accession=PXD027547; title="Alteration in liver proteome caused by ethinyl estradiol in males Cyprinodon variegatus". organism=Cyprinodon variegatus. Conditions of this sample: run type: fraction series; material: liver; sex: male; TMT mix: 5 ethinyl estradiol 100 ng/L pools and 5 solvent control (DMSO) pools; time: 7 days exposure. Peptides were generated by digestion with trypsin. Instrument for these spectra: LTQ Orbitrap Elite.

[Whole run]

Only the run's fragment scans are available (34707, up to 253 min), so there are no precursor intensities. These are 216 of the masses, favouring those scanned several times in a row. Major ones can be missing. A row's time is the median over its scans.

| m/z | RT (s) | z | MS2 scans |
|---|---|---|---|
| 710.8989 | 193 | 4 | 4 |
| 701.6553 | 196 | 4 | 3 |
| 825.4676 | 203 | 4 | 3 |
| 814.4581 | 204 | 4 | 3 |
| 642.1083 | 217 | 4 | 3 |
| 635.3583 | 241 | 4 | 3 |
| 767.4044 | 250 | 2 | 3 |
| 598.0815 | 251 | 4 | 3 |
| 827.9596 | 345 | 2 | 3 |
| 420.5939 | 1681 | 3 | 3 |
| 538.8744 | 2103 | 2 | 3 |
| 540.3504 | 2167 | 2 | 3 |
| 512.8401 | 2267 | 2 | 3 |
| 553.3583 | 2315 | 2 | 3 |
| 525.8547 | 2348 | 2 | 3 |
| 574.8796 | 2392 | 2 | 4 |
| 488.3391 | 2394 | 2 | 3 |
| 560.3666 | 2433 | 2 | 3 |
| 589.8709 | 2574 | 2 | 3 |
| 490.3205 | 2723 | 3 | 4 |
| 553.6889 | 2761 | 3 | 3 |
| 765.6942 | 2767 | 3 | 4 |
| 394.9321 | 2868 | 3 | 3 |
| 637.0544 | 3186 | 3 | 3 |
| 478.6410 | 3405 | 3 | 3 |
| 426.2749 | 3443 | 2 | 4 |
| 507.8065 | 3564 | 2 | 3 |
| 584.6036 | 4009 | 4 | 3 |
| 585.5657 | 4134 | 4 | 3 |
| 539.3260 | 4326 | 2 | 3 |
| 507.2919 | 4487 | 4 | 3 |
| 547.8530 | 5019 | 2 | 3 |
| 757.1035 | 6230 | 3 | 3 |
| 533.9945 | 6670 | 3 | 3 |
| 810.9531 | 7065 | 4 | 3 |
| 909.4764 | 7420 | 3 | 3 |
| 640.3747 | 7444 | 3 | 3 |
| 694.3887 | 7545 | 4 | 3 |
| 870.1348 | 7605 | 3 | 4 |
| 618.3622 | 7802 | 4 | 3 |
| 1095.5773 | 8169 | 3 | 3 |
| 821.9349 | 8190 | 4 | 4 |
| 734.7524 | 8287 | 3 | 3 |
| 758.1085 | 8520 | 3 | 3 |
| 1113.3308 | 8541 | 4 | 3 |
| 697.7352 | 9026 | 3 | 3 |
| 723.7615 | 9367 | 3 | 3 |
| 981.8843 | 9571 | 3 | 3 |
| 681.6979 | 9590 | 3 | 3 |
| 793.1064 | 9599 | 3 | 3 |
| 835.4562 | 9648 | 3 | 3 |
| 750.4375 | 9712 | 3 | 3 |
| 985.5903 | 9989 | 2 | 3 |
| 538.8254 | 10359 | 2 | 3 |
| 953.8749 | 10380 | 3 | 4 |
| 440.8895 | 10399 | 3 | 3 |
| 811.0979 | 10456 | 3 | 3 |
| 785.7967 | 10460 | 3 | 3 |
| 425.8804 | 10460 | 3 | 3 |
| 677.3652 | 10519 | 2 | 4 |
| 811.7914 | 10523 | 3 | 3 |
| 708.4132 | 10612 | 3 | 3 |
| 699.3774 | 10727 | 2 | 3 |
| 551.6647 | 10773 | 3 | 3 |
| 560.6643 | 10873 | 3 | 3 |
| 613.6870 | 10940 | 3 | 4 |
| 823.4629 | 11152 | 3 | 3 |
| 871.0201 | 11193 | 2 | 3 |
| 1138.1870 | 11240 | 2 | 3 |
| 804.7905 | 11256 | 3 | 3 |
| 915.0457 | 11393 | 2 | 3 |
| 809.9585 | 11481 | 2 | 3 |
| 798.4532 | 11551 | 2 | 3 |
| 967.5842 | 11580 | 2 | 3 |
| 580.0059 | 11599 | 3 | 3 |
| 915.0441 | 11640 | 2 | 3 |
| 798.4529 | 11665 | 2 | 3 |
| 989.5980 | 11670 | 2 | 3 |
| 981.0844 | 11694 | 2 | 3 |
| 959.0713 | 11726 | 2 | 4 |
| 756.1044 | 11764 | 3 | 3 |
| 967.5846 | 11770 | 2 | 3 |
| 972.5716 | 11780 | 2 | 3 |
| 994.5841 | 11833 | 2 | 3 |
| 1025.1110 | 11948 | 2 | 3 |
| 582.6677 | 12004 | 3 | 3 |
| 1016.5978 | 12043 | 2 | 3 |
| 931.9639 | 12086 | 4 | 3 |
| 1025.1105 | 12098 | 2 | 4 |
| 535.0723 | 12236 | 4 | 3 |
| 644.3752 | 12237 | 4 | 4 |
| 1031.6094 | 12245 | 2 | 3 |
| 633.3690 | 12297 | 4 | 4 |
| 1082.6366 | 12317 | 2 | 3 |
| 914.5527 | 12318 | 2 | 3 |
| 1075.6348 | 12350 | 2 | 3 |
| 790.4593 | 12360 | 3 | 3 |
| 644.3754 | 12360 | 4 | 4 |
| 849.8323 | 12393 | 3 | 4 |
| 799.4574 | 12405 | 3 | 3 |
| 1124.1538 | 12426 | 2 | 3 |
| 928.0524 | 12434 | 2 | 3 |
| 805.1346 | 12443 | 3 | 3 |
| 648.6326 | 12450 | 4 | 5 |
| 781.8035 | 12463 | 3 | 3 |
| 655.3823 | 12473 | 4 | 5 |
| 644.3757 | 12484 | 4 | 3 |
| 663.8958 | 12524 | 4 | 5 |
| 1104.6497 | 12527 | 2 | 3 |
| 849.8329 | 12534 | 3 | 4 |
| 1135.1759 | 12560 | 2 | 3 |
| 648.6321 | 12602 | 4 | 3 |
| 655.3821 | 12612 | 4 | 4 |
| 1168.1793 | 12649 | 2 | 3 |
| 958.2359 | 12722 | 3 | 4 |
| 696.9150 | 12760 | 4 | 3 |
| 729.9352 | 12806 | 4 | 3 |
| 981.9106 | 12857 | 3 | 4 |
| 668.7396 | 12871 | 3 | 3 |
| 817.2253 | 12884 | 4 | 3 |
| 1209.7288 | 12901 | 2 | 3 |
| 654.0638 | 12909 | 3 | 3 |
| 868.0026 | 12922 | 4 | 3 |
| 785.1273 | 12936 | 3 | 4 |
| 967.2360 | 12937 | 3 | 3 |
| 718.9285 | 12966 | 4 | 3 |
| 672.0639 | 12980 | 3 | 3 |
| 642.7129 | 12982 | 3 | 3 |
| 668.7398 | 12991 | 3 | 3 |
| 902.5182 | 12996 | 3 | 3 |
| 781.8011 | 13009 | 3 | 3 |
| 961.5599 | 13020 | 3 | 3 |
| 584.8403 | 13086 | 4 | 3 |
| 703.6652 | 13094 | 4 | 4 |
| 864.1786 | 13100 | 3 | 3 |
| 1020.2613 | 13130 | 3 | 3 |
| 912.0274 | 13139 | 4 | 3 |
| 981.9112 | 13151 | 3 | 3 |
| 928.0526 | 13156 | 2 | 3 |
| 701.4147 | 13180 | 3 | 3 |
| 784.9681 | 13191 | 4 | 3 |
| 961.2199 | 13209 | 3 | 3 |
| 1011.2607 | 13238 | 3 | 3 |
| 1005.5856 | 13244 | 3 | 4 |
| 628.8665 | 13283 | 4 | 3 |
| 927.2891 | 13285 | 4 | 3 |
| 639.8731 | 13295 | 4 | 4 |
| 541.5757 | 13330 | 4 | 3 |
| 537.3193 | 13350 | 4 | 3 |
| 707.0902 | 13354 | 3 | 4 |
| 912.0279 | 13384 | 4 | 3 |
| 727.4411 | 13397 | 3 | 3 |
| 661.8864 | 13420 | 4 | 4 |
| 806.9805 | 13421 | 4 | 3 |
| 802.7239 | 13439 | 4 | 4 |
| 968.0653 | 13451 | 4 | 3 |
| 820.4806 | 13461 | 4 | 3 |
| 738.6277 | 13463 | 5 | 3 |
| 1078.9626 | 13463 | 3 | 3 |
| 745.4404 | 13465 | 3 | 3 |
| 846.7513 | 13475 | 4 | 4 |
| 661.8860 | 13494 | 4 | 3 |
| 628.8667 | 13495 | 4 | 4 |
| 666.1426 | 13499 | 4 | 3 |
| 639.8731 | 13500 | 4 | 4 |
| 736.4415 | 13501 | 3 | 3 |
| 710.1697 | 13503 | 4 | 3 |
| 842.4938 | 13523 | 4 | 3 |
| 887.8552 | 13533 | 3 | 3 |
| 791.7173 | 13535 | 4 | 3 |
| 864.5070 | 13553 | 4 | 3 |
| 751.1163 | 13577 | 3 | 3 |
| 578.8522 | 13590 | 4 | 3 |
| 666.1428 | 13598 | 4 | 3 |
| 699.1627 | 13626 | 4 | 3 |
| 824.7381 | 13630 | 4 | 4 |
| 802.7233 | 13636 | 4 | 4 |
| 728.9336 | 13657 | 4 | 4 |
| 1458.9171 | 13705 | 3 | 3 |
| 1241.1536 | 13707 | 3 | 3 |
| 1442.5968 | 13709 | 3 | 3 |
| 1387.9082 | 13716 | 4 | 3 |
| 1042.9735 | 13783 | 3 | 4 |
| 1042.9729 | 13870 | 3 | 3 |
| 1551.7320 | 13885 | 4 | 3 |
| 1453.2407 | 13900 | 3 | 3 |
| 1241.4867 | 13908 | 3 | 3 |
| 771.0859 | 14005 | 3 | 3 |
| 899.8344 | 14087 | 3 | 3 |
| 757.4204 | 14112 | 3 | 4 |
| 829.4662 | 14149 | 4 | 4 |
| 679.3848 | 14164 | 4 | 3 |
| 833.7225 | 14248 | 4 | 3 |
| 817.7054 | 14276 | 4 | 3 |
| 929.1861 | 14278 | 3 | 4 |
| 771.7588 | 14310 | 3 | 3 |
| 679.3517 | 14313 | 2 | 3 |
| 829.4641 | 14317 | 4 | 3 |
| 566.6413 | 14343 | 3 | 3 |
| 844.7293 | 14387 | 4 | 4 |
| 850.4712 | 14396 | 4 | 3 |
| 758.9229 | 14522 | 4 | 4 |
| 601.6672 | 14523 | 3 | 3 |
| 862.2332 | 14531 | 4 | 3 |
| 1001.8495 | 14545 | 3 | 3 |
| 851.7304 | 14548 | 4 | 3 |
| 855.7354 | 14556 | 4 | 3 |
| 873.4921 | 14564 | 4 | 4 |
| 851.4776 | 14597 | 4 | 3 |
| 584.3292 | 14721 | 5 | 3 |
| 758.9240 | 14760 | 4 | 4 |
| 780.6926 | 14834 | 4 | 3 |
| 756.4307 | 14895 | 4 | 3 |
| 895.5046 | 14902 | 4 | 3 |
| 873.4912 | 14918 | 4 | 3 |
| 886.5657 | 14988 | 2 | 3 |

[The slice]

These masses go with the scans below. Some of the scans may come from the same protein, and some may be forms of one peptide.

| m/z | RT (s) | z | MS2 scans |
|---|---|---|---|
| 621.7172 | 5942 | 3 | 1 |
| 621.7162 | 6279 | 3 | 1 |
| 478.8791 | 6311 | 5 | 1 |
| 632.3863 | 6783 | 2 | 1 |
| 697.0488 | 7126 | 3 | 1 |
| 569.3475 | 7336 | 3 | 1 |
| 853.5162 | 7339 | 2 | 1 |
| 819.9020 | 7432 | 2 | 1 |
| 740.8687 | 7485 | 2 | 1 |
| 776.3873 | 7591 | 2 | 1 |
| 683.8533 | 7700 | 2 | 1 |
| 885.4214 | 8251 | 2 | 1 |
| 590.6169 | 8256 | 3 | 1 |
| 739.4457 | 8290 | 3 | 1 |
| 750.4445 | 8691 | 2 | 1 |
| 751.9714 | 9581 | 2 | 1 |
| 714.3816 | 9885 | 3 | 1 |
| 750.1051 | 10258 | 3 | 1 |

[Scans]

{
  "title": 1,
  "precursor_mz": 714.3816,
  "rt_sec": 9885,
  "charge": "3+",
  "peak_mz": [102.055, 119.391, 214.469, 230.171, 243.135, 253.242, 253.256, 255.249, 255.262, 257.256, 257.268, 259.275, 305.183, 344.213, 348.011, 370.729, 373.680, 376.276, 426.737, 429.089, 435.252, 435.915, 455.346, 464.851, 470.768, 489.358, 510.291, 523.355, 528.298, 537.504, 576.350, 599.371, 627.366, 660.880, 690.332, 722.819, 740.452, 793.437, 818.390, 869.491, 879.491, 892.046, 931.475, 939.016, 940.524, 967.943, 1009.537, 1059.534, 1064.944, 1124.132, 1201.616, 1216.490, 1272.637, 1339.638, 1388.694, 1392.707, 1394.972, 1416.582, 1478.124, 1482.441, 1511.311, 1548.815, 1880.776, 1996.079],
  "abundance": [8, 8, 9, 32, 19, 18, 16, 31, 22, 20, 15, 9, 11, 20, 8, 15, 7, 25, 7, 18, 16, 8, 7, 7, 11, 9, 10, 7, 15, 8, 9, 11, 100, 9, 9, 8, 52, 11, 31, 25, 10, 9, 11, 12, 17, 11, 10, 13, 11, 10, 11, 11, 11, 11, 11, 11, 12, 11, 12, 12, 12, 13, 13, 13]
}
Proposed sequence: [+229.1629]-NPSVLEAAAGAIQNLC[+57.0215]AGR (firm)
Protein: Catenin delta 1 (A0A3Q2DH49)
Interpreted peaks:
| m/z | ion |
|---|---|
| 690.332 | y6+ |
| 818.390 | y7+ |
| 931.475 | y8+ |
| 1059.534 | y10+ |
| 1201.616 | y12+ |
| 1272.637 | y13+ |
| 344.213 | b1+ |
| 528.298 | b3+ |
| 627.366 | b4+ |
| 740.452 | b5+ |
| 869.491 | b6+ |
| 940.524 | b7+ |
| 510.291 | b3-H2O+ |
| 1548.815 | b14-NH3+ |
| 599.371 | a4+ |
| 102.055 | immonium E |
| 230.171 | cleaved tag |

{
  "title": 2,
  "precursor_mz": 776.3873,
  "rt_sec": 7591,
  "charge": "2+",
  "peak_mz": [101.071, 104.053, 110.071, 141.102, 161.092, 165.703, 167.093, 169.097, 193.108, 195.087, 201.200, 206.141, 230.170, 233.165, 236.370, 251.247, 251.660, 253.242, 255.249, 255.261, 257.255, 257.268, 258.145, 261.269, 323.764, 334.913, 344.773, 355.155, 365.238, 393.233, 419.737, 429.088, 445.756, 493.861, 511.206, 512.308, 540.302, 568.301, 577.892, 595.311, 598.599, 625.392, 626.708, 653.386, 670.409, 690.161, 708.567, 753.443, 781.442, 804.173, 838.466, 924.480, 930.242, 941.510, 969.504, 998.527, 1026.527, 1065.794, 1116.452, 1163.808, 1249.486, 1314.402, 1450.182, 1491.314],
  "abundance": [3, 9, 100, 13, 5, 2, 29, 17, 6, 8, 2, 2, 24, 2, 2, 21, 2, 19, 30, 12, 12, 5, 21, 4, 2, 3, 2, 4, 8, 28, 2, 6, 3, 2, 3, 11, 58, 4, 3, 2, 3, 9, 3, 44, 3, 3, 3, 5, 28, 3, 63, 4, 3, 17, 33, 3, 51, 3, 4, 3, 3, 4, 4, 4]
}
Proposed sequence: [+229.1629]-YFIQGMGHMPAA (firm)
Protein: N-myc downstream regulated 1a (A0A3Q2E1Z3)
Interpreted peaks:
| m/z | ion |
|---|---|
| 161.092 | y2+ |
| 258.145 | y3+ |
| 393.233 | b1+ |
| 540.302 | b2+ |
| 653.386 | b3+ |
| 781.442 | b4+ |
| 838.466 | b5+ |
| 969.504 | b6+ |
| 1026.527 | b7+ |
| 365.238 | a1+ |
| 512.308 | a2+ |
| 625.392 | a3+ |
| 941.510 | a6+ |
| 998.527 | a7+ |
| 141.102 | internal PA-CO |
| 167.093 | internal GH-CO |
| 169.097 | internal PA |
| 195.087 | internal GH |
| 101.071 | immonium Q |
| 104.053 | immonium M |
| 110.071 | immonium H |
| 230.170 | cleaved tag |

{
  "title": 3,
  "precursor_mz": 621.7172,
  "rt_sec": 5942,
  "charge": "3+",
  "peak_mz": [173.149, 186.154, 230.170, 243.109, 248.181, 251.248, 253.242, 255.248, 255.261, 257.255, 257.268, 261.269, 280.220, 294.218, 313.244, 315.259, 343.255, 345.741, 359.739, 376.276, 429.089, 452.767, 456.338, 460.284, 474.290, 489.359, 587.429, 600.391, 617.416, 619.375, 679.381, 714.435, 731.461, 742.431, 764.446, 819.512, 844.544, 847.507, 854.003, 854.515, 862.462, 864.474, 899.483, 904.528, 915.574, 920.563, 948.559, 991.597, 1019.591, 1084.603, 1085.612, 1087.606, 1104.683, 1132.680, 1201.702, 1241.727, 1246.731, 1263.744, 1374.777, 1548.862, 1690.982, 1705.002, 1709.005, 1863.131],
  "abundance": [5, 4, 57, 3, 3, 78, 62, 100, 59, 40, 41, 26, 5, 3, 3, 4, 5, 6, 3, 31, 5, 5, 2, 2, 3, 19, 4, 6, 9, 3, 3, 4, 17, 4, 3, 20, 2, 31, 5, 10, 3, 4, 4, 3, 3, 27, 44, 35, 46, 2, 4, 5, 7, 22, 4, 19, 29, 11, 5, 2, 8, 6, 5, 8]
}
Proposed sequence: [+229.1629]-K[+229.1629]METALNQLK[+229.1629] (firm)
Protein: Transaldolase (A0A3Q2DC91)
Interpreted peaks:
| m/z | ion |
|---|---|
| 376.276 | y1+ |
| 489.359 | y2+ |
| 617.416 | y3+ |
| 731.461 | y4+ |
| 844.544 | y5+ |
| 915.574 | y6+ |
| 587.429 | b1+ |
| 294.218 | b1++ |
| 359.739 | b2++ |
| 847.507 | b3+ |
| 948.559 | b4+ |
| 1019.591 | b5+ |
| 1132.680 | b6+ |
| 1246.731 | b7+ |
| 1374.777 | b8+ |
| 600.391 | y3-NH3+ |
| 714.435 | y4-NH3+ |
| 679.381 | b8-NH3++ |
| 819.512 | a3+ |
| 920.563 | a4+ |
| 991.597 | a5+ |
| 1104.683 | a6+ |
| 1863.131 | prec+ |
| 230.170 | cleaved tag |

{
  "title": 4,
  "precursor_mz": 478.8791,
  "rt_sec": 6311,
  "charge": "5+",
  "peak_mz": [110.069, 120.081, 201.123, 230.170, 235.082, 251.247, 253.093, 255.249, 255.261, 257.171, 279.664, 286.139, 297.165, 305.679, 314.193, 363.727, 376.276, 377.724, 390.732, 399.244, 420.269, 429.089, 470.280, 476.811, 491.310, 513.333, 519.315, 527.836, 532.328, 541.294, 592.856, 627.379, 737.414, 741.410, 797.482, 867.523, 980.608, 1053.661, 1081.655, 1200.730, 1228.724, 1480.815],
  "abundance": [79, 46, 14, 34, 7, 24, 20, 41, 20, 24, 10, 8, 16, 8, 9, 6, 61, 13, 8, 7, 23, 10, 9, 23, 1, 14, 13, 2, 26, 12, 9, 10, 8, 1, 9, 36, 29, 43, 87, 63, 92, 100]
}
Proposed sequence: [+229.1629]-GDRPVILTFHDIGLNHK[+229.1629] (firm)
Protein: N-myc downstream regulated 1a (A0A3Q2E1Z3)
Interpreted peaks:
| m/z | ion |
|---|---|
| 376.276 | y1+ |
| 513.333 | y2+ |
| 257.171 | y2++ |
| 627.379 | y3+ |
| 314.193 | y3++ |
| 797.482 | y5+ |
| 399.244 | y5++ |
| 279.664 | b3++ |
| 377.724 | b5++ |
| 867.523 | b6+ |
| 980.608 | b7+ |
| 1081.655 | b8+ |
| 1228.724 | b9+ |
| 1480.815 | b11+ |
| 305.679 | y3-NH3++ |
| 390.732 | y5-NH3++ |
| 541.294 | b3-NH3+ |
| 737.414 | b5-NH3+ |
| 532.328 | b8-H2O++ |
| 1053.661 | a8+ |
| 1200.730 | a9+ |
| 253.093 | internal HD |
| 286.139 | internal DIG |
| 110.069 | immonium H |
| 120.081 | immonium F |
| 230.170 | cleaved tag |

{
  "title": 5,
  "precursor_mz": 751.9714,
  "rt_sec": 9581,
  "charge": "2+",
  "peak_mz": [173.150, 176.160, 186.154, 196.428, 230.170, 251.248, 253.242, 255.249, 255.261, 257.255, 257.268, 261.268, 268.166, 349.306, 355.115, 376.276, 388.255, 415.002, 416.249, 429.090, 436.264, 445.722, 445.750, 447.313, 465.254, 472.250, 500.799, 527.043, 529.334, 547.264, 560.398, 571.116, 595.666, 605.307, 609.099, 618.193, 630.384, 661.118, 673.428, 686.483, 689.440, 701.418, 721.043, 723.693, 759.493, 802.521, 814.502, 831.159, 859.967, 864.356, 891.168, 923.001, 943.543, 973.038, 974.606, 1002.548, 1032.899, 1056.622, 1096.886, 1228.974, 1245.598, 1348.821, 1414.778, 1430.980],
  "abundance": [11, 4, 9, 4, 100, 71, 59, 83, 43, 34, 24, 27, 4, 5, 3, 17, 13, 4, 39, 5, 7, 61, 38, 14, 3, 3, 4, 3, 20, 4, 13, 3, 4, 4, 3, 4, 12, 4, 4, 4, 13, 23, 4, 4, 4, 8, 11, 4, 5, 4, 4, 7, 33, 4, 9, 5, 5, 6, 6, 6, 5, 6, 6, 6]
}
Proposed sequence: [+229.1629]-WITALELAK[+229.1629] (firm)
Protein: Oxysterol-binding protein (A0A3Q2CQZ2)
Interpreted peaks:
| m/z | ion |
|---|---|
| 376.276 | y1+ |
| 447.313 | y2+ |
| 560.398 | y3+ |
| 689.440 | y4+ |
| 802.521 | y5+ |
| 974.606 | y7+ |
| 416.249 | b1+ |
| 529.334 | b2+ |
| 630.384 | b3+ |
| 701.418 | b4+ |
| 814.502 | b5+ |
| 943.543 | b6+ |
| 1056.622 | b7+ |
| 388.255 | a1+ |
| 230.170 | cleaved tag |

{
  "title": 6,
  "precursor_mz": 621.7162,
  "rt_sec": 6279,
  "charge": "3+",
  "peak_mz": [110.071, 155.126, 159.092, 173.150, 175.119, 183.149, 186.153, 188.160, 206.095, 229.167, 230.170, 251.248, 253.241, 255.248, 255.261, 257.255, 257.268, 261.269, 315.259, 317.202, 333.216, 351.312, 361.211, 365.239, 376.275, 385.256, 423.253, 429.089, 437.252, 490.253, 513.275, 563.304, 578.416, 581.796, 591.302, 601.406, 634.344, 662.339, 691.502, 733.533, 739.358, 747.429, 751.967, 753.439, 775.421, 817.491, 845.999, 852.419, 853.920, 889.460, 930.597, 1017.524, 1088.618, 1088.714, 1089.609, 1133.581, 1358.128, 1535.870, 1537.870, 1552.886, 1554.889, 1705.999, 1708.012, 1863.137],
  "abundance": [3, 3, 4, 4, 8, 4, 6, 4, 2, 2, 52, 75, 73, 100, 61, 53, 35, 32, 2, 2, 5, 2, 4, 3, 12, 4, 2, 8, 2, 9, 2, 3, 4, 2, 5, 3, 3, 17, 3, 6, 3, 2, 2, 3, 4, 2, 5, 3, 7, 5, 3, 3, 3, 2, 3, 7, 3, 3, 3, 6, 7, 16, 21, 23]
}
Proposed sequence: [+229.1629]-METALNQLK[+229.1629]K[+229.1629] (good)
Protein: Transaldolase (A0A3Q2DC91)
Interpreted peaks:
| m/z | ion |
|---|---|
| 376.275 | y1+ |
| 733.533 | y2+ |
| 1088.714 | y5+ |
| 601.406 | y6++ |
| 751.967 | y9++ |
| 361.211 | b1+ |
| 490.253 | b2+ |
| 591.302 | b3+ |
| 662.339 | b4+ |
| 775.421 | b5+ |
| 889.460 | b6+ |
| 1017.524 | b7+ |
| 333.216 | a1+ |
| 563.304 | a3+ |
| 634.344 | a4+ |
| 747.429 | a5+ |
| 1863.137 | prec+ |
| 230.170 | cleaved tag |

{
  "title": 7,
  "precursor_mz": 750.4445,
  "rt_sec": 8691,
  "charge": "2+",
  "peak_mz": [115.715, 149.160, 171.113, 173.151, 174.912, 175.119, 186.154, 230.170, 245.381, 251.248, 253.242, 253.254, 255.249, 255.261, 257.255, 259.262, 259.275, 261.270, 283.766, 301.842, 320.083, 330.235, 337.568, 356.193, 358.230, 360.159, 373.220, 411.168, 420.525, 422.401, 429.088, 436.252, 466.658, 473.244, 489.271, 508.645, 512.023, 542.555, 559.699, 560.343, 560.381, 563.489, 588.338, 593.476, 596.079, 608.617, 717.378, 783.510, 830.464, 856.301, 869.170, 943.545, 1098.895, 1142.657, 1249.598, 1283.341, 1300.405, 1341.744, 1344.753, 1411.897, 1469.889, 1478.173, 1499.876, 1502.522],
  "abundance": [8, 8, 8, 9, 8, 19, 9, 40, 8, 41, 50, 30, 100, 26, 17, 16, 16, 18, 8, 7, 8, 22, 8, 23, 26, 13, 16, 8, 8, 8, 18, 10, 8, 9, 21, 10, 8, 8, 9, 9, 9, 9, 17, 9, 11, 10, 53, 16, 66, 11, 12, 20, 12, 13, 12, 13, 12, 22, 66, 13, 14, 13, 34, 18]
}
Proposed sequence: [+229.1629]-QMVELLALPTR (firm)
Protein: Protein dpy-30 homolog (A0A3Q2CN56)
Interpreted peaks:
| m/z | ion |
|---|---|
| 175.119 | y1+ |
| 373.220 | y3+ |
| 783.510 | y7+ |
| 1142.657 | y10+ |
| 358.230 | b1+ |
| 489.271 | b2+ |
| 588.338 | b3+ |
| 717.378 | b4+ |
| 830.464 | b5+ |
| 943.545 | b6+ |
| 356.193 | y3-NH3+ |
| 330.235 | a1+ |
| 560.343 | a3+ |
| 1499.876 | prec+ |
| 360.159 | internal MVE |
| 473.244 | internal MVEL |
| 230.170 | cleaved tag |

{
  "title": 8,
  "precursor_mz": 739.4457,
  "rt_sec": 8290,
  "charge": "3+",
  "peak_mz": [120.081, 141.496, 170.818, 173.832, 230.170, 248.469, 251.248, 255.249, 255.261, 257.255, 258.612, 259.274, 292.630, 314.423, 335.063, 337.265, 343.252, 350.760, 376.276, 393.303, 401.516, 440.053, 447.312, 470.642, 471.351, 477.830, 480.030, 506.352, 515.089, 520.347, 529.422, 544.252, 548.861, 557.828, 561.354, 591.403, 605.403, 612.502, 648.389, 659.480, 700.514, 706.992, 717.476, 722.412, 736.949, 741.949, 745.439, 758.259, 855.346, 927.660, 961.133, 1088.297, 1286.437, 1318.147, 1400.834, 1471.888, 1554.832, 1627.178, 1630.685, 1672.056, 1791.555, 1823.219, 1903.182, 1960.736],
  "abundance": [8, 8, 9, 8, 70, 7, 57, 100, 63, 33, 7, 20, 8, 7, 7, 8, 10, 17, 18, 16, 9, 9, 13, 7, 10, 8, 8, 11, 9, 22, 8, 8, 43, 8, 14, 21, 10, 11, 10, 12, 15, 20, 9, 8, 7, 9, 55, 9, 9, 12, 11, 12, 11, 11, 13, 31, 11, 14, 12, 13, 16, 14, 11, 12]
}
Proposed sequence: [+229.1629]-LK[+229.1629]IPEGLFDPSNAK[+229.1629] (firm)
Protein: Actin-like protein 6A (A0A3Q2GEC9)
Interpreted peaks:
| m/z | ion |
|---|---|
| 376.276 | y1+ |
| 447.312 | y2+ |
| 561.354 | y3+ |
| 648.389 | y4+ |
| 745.439 | y5+ |
| 343.252 | b1+ |
| 700.514 | b2+ |
| 350.760 | b2++ |
| 520.347 | b5++ |
| 548.861 | b6++ |
| 605.403 | b7++ |
| 1471.888 | b9+ |
| 120.081 | immonium F |
| 230.170 | cleaved tag |

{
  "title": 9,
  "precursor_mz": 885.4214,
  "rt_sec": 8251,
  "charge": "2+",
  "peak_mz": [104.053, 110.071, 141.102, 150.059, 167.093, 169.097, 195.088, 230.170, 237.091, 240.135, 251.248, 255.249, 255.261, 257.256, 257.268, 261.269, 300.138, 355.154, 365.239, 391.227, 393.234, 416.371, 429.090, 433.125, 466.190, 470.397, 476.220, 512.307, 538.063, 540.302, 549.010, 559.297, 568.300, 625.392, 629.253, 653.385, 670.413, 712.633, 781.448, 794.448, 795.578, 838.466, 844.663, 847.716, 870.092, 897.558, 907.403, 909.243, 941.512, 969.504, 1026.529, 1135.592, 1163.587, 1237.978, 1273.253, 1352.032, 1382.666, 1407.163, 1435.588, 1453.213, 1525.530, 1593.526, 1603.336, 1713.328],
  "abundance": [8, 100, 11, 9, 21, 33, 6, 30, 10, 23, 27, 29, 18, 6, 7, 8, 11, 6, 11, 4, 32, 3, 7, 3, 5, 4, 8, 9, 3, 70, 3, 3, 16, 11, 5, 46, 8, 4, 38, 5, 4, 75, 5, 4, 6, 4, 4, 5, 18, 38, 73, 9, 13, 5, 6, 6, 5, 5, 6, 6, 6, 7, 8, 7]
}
Against scan 2, this peptide measures about 218.07 Da heavier. Shared peaks include scan 2's b1+, b2+, b3+, b4+, b5+, b6+ and b7+. Moved by the same mass: that scan's y3+ to 476.220 (y5+ here).
Proposed sequence: [+229.1629]-YFIQGMGHMPAASM (firm)
Protein: N-myc downstream regulated 1a (A0A3Q2E1Z3)
Interpreted peaks:
| m/z | ion |
|---|---|
| 150.059 | y1+ |
| 237.091 | y2+ |
| 476.220 | y5+ |
| 393.234 | b1+ |
| 540.302 | b2+ |
| 653.385 | b3+ |
| 781.448 | b4+ |
| 838.466 | b5+ |
| 969.504 | b6+ |
| 1026.529 | b7+ |
| 1163.587 | b8+ |
| 365.239 | a1+ |
| 512.307 | a2+ |
| 625.392 | a3+ |
| 941.512 | a6+ |
| 1135.592 | a8+ |
| 141.102 | internal PA-CO |
| 167.093 | internal GH-CO |
| 169.097 | internal PA |
| 195.088 | internal GH |
| 240.135 | internal PAA |
| 300.138 | internal MPA |
| 104.053 | immonium M |
| 110.071 | immonium H |
| 230.170 | cleaved tag |

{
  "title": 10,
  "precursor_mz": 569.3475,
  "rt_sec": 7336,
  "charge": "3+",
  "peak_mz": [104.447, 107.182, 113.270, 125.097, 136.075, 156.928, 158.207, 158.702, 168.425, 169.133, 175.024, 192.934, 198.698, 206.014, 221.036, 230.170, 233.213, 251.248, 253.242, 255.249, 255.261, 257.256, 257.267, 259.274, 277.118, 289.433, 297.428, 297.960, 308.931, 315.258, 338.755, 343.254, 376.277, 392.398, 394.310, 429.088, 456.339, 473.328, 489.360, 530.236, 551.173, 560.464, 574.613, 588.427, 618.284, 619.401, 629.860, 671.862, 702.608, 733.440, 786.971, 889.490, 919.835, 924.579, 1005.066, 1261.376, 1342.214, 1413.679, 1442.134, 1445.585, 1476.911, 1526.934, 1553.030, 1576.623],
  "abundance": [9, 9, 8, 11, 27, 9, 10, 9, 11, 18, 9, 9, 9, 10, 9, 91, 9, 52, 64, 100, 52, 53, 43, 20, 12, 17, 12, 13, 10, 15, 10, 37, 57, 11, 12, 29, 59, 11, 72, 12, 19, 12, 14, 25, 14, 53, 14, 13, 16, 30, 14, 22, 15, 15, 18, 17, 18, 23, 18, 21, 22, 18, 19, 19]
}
Proposed sequence: [+229.1629]-LLYNSSNPVLK[+229.1629] (firm)
Protein: Unconventional myosin-Id (A0A3Q2DSM8)
Interpreted peaks:
| m/z | ion |
|---|---|
| 376.277 | y1+ |
| 489.360 | y2+ |
| 588.427 | y3+ |
| 343.254 | b1+ |
| 456.339 | b2+ |
| 619.401 | b3+ |
| 733.440 | b4+ |
| 889.490 | b6-H2O+ |
| 315.258 | a1+ |
| 136.075 | immonium Y |
| 230.170 | cleaved tag |

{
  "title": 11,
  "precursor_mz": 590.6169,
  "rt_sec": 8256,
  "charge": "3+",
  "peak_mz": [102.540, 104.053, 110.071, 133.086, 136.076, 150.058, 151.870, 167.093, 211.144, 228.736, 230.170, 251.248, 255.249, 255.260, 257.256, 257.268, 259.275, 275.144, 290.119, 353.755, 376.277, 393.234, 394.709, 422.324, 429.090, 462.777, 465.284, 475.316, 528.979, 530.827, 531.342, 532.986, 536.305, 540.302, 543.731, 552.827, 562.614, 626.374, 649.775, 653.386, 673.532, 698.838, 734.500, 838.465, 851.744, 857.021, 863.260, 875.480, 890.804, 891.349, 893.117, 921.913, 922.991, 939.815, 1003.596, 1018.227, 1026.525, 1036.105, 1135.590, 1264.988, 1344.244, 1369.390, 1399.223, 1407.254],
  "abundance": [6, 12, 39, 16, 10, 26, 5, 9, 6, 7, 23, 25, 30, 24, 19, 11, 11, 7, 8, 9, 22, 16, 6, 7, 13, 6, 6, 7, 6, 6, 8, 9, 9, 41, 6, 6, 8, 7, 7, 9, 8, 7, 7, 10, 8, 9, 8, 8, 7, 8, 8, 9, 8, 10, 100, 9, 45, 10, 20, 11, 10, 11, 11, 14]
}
Same neutral mass as scan 9, at another charge and at about the same time. Recurring here: scan 9's b1+, b2+, b3+, b5+, b7+ and y1+.
Proposed sequence: [+229.1629]-YFIQGMGHMPAASM (fair)
Protein: N-myc downstream regulated 1a (A0A3Q2E1Z3), if the peptide is right
Interpreted peaks:
| m/z | ion |
|---|---|
| 150.058 | y1+ |
| 393.234 | b1+ |
| 540.302 | b2+ |
| 653.386 | b3+ |
| 838.465 | b5+ |
| 1026.525 | b7+ |
| 290.119 | y3-H2O+ |
| 104.053 | immonium M |
| 110.071 | immonium H |
| 136.076 | immonium Y |
| 230.170 | cleaved tag |

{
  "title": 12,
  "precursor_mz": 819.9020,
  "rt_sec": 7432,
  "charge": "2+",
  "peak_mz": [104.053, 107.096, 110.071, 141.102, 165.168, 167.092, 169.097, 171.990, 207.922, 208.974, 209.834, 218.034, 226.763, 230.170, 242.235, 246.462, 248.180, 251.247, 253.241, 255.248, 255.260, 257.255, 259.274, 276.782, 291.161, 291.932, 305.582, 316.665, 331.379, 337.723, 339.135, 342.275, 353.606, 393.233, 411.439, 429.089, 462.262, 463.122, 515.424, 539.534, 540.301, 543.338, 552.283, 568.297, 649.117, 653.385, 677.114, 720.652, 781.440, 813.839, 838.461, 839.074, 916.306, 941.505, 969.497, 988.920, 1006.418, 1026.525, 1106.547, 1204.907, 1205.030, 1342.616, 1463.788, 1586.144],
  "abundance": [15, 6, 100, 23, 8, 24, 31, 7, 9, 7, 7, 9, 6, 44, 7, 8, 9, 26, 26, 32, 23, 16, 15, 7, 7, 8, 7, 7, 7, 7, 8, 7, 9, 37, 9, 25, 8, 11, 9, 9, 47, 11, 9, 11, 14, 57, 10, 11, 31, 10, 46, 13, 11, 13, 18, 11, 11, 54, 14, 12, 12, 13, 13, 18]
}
Against scan 2, the neutral mass is about 87.03 Da heavier. Shared peaks include scan 2's b1+, b2+, b3+, b4+, b5+, b6+ and b7+.
Proposed sequence: [+229.1629]-YFIQGMGHMPAAS (firm)
Protein: N-myc downstream regulated 1a (A0A3Q2E1Z3)
Interpreted peaks:
| m/z | ion |
|---|---|
| 393.233 | b1+ |
| 540.301 | b2+ |
| 653.385 | b3+ |
| 781.440 | b4+ |
| 838.461 | b5+ |
| 969.497 | b6+ |
| 1026.525 | b7+ |
| 941.505 | a6+ |
| 104.053 | immonium M |
| 110.071 | immonium H |
| 230.170 | cleaved tag |

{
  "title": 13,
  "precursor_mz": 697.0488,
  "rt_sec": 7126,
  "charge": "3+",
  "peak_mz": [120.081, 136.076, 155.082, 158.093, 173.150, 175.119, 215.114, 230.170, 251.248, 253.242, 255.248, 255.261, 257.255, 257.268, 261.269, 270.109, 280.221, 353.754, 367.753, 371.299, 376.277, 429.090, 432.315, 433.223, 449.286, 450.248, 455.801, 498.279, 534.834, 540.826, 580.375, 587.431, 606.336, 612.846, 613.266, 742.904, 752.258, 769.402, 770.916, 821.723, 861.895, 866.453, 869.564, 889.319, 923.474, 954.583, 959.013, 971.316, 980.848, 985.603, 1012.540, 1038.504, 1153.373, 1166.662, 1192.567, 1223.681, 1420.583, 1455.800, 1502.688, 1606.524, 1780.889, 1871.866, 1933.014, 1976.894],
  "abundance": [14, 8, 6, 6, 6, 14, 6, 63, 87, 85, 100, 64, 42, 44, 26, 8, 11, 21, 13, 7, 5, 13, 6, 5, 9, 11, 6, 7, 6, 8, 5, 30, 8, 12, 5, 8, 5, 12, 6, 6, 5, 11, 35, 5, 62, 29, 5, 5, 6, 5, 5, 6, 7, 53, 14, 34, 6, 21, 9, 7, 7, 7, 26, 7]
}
Proposed sequence: [+229.1629]-K[+229.1629]FYGPDGPYGVFAGR (firm)
Protein: Membrane-associated progesterone receptor component 1 (A0A3Q2DRX0)
Interpreted peaks:
| m/z | ion |
|---|---|
| 175.119 | y1+ |
| 450.248 | y4+ |
| 606.336 | y6+ |
| 769.402 | y7+ |
| 866.453 | y8+ |
| 923.474 | y9+ |
| 1038.504 | y10+ |
| 1192.567 | y12+ |
| 587.431 | b1+ |
| 367.753 | b2++ |
| 449.286 | b3++ |
| 954.583 | b4+ |
| 1166.662 | b6+ |
| 1223.681 | b7+ |
| 770.916 | b10++ |
| 158.093 | y1-NH3+ |
| 215.114 | y2-NH3+ |
| 433.223 | y4-NH3+ |
| 869.564 | a3+ |
| 270.109 | internal GPD |
| 120.081 | immonium F |
| 136.076 | immonium Y |
| 230.170 | cleaved tag |

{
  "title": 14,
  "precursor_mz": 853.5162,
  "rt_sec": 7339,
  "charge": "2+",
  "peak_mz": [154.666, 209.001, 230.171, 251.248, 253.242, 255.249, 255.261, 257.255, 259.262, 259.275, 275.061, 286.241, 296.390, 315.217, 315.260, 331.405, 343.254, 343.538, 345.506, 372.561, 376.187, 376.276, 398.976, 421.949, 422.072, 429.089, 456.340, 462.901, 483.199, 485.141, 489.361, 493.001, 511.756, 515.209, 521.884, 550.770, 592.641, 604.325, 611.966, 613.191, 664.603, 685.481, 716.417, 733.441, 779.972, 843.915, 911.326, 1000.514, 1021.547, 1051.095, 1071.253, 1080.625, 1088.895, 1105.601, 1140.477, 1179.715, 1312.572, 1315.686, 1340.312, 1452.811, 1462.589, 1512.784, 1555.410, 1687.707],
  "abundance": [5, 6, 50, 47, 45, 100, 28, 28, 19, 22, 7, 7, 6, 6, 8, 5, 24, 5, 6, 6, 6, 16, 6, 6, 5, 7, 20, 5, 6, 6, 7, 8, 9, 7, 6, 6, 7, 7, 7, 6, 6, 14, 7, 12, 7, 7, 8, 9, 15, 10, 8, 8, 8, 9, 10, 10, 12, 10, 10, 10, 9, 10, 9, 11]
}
Same neutral mass as scan 10, in a different charge state and at about the same time. Recurring here: that scan's b1+, b2+, b4+, y1+ and y2+.
Proposed sequence: [+229.1629]-LLYNSSNPVLK[+229.1629] (firm)
Protein: Unconventional myosin-Id (A0A3Q2DSM8)
Interpreted peaks:
| m/z | ion |
|---|---|
| 376.276 | y1+ |
| 489.361 | y2+ |
| 685.481 | y4+ |
| 343.254 | b1+ |
| 456.340 | b2+ |
| 733.441 | b4+ |
| 1021.547 | b7+ |
| 716.417 | b4-NH3+ |
| 315.260 | a1+ |
| 230.171 | cleaved tag |

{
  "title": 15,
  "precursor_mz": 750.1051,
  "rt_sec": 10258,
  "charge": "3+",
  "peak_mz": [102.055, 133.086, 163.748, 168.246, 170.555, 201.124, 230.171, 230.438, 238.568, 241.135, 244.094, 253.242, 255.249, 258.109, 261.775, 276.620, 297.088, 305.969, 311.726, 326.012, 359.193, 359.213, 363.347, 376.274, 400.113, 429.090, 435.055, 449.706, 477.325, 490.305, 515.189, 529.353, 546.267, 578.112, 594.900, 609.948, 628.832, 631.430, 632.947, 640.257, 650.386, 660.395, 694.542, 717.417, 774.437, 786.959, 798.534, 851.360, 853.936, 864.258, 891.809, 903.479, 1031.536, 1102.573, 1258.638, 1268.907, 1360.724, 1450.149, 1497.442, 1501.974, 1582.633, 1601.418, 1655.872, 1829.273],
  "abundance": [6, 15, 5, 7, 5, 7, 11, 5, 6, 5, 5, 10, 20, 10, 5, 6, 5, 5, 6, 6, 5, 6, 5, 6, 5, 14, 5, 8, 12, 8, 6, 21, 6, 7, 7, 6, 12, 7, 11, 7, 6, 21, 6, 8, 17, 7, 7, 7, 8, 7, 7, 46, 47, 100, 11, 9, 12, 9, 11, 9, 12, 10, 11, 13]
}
Proposed sequence: [+229.1629]-ISVMGGEQAATVLATITK[+229.1629] (firm)
Protein: Methylcrotonoyl-CoA carboxylase beta chain, mitochondrial (A0A3Q2CWN8)
Interpreted peaks:
| m/z | ion |
|---|---|
| 376.274 | y1+ |
| 477.325 | y2+ |
| 529.353 | b3+ |
| 660.395 | b4+ |
| 717.417 | b5+ |
| 774.437 | b6+ |
| 903.479 | b7+ |
| 1031.536 | b8+ |
| 1102.573 | b9+ |
| 244.094 | internal GGE |
| 102.055 | immonium E |
| 230.171 | cleaved tag |

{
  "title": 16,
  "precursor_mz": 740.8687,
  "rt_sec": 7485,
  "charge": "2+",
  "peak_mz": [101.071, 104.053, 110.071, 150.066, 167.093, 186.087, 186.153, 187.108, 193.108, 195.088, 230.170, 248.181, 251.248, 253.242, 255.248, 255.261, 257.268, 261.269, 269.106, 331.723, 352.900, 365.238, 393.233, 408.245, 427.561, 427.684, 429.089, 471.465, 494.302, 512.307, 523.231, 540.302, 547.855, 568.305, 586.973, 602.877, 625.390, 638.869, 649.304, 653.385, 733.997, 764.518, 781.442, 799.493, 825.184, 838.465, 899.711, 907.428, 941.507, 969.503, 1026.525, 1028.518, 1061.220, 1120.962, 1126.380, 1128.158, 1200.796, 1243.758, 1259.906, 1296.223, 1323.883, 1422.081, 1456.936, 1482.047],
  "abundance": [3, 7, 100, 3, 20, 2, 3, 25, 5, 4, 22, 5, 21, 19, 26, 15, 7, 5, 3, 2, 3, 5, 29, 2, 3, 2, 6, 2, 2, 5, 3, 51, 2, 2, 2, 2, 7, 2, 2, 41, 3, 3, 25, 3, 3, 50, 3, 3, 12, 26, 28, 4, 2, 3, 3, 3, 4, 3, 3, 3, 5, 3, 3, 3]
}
Against scan 2, the neutral mass is about 71.04 Da lighter. The peaks in common include scan 2's b1+, b2+, b3+, b4+, b5+, b6+ and b7+. Moved by the same mass: that scan's y3+ to 187.108 (y2+ here).
Proposed sequence: [+229.1629]-YFIQGMGHMPA (firm)
Protein: N-myc downstream regulated 1a (A0A3Q2E1Z3)
Interpreted peaks:
| m/z | ion |
|---|---|
| 187.108 | y2+ |
| 393.233 | b1+ |
| 540.302 | b2+ |
| 653.385 | b3+ |
| 781.442 | b4+ |
| 838.465 | b5+ |
| 969.503 | b6+ |
| 1026.525 | b7+ |
| 365.238 | a1+ |
| 512.307 | a2+ |
| 625.390 | a3+ |
| 941.507 | a6+ |
| 167.093 | internal GH-CO |
| 186.087 | internal QG |
| 195.088 | internal GH |
| 269.106 | internal HM |
| 101.071 | immonium Q |
| 104.053 | immonium M |
| 110.071 | immonium H |
| 230.170 | cleaved tag |

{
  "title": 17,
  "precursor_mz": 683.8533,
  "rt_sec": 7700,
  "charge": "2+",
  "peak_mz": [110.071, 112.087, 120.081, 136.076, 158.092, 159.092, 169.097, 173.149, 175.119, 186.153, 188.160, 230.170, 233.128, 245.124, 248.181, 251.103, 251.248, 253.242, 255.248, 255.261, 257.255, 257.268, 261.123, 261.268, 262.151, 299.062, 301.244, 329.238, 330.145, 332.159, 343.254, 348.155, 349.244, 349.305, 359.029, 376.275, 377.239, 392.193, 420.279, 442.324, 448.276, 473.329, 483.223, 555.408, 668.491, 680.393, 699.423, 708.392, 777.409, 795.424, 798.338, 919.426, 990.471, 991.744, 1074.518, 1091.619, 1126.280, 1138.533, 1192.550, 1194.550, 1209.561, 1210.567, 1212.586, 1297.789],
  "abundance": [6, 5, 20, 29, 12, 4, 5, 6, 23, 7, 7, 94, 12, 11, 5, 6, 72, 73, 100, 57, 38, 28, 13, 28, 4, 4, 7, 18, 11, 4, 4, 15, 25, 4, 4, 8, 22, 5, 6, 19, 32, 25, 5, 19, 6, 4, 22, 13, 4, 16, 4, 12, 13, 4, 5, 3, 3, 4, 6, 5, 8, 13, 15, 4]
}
Proposed sequence: [+229.1629]-FAPYSYFSR (firm)
Protein: Oxysterol-binding protein (A0A3Q2CQZ2)
Interpreted peaks:
| m/z | ion |
|---|---|
| 175.119 | y1+ |
| 262.151 | y2+ |
| 919.426 | y7+ |
| 990.471 | y8+ |
| 377.239 | b1+ |
| 448.276 | b2+ |
| 708.392 | b4+ |
| 795.424 | b5+ |
| 158.092 | y1-NH3+ |
| 245.124 | y2-NH3+ |
| 392.193 | y3-NH3+ |
| 777.409 | b5-H2O+ |
| 349.244 | a1+ |
| 420.279 | a2+ |
| 680.393 | a4+ |
| 330.145 | internal PYS-H2O |
| 332.159 | internal APY |
| 348.155 | internal PYS |
| 112.087 | immonium R-NH3 |
| 120.081 | immonium F |
| 136.076 | immonium Y |
| 230.170 | cleaved tag |

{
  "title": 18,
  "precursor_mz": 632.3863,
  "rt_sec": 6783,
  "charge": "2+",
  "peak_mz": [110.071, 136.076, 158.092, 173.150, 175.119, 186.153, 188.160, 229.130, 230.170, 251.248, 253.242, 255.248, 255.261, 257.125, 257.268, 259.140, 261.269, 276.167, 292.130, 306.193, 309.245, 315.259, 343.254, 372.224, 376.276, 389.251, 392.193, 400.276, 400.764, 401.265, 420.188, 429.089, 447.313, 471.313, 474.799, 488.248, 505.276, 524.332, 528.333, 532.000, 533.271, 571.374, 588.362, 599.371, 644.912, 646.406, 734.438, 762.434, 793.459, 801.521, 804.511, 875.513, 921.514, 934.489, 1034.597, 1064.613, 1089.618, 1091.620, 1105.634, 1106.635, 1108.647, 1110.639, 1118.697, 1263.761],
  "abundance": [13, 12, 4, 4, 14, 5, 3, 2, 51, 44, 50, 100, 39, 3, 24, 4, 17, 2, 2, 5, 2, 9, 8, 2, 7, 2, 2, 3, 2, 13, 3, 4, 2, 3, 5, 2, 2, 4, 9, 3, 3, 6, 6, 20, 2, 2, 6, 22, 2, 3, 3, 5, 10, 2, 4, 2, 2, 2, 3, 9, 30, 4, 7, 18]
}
Proposed sequence: [+229.1629]-IGAGAYILTR (firm)
Protein: N-myc downstream regulated 1a (A0A3Q2E1Z3)
Interpreted peaks:
| m/z | ion |
|---|---|
| 175.119 | y1+ |
| 276.167 | y2+ |
| 389.251 | y3+ |
| 793.459 | y7+ |
| 921.514 | y9+ |
| 343.254 | b1+ |
| 400.276 | b2+ |
| 471.313 | b3+ |
| 528.333 | b4+ |
| 599.371 | b5+ |
| 762.434 | b6+ |
| 875.513 | b7+ |
| 158.092 | y1-NH3+ |
| 259.140 | y2-NH3+ |
| 372.224 | y3-NH3+ |
| 315.259 | a1+ |
| 571.374 | a5+ |
| 734.438 | a6+ |
| 1263.761 | prec+ |
| 136.076 | immonium Y |
| 230.170 | cleaved tag |

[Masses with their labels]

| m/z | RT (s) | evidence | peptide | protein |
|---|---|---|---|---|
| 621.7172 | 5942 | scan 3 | [+229.1629]-K[+229.1629]METALNQLK[+229.1629] | Transaldolase (A0A3Q2DC91) |
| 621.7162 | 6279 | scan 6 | [+229.1629]-METALNQLK[+229.1629]K[+229.1629] | Transaldolase (A0A3Q2DC91) |
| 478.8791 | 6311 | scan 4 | [+229.1629]-GDRPVILTFHDIGLNHK[+229.1629] | N-myc downstream regulated 1a (A0A3Q2E1Z3) |
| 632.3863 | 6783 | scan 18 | [+229.1629]-IGAGAYILTR | N-myc downstream regulated 1a (A0A3Q2E1Z3) |
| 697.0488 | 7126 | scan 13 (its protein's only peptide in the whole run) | [+229.1629]-K[+229.1629]FYGPDGPYGVFAGR | Membrane-associated progesterone receptor component 1 (A0A3Q2DRX0) (rests on one peptide) |
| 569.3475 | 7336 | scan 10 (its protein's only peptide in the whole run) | [+229.1629]-LLYNSSNPVLK[+229.1629] | Unconventional myosin-Id (A0A3Q2DSM8) (rests on one peptide) |
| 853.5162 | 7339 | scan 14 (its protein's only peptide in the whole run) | [+229.1629]-LLYNSSNPVLK[+229.1629] | Unconventional myosin-Id (A0A3Q2DSM8) (rests on one peptide) |
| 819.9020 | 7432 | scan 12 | [+229.1629]-YFIQGMGHMPAAS | N-myc downstream regulated 1a (A0A3Q2E1Z3) |
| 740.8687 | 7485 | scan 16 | [+229.1629]-YFIQGMGHMPA | N-myc downstream regulated 1a (A0A3Q2E1Z3) |
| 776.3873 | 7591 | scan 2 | [+229.1629]-YFIQGMGHMPAA | N-myc downstream regulated 1a (A0A3Q2E1Z3) |
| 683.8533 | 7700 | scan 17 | [+229.1629]-FAPYSYFSR | Oxysterol-binding protein (A0A3Q2CQZ2) |
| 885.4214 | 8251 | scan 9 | [+229.1629]-YFIQGMGHMPAASM | N-myc downstream regulated 1a (A0A3Q2E1Z3) |
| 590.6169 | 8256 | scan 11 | [+229.1629]-YFIQGMGHMPAASM (uncertain) | N-myc downstream regulated 1a (A0A3Q2E1Z3), if the peptide is right |
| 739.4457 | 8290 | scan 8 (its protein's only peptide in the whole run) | [+229.1629]-LK[+229.1629]IPEGLFDPSNAK[+229.1629] | Actin-like protein 6A (A0A3Q2GEC9) (rests on one peptide) |
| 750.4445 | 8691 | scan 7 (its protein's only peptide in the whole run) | [+229.1629]-QMVELLALPTR | Protein dpy-30 homolog (A0A3Q2CN56) (rests on one peptide) |
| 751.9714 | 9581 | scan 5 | [+229.1629]-WITALELAK[+229.1629] | Oxysterol-binding protein (A0A3Q2CQZ2) |
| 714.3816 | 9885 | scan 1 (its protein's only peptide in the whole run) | [+229.1629]-NPSVLEAAAGAIQNLC[+57.0215]AGR | Catenin delta 1 (A0A3Q2DH49) (rests on one peptide) |
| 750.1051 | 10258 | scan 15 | [+229.1629]-ISVMGGEQAATVLATITK[+229.1629] | Methylcrotonoyl-CoA carboxylase beta chain, mitochondrial (A0A3Q2CWN8) |

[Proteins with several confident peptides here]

- Scans 2, 4, 9, 12, 16 and 18: 6 peptides of N-myc downstream regulated 1a (A0A3Q2E1Z3). These scans cover residues 51-67, 136-145 and 304-317 of its 388 residues. Scan 11 may belong here too.
- Scans 3 and 6: 2 peptides of Transaldolase (A0A3Q2DC91). These scans cover residues 11-21 of its 375 residues.
- Scans 5 and 17: 2 peptides of Oxysterol-binding protein (A0A3Q2CQZ2). These scans cover residues 99-107 and 565-573 of its 763 residues.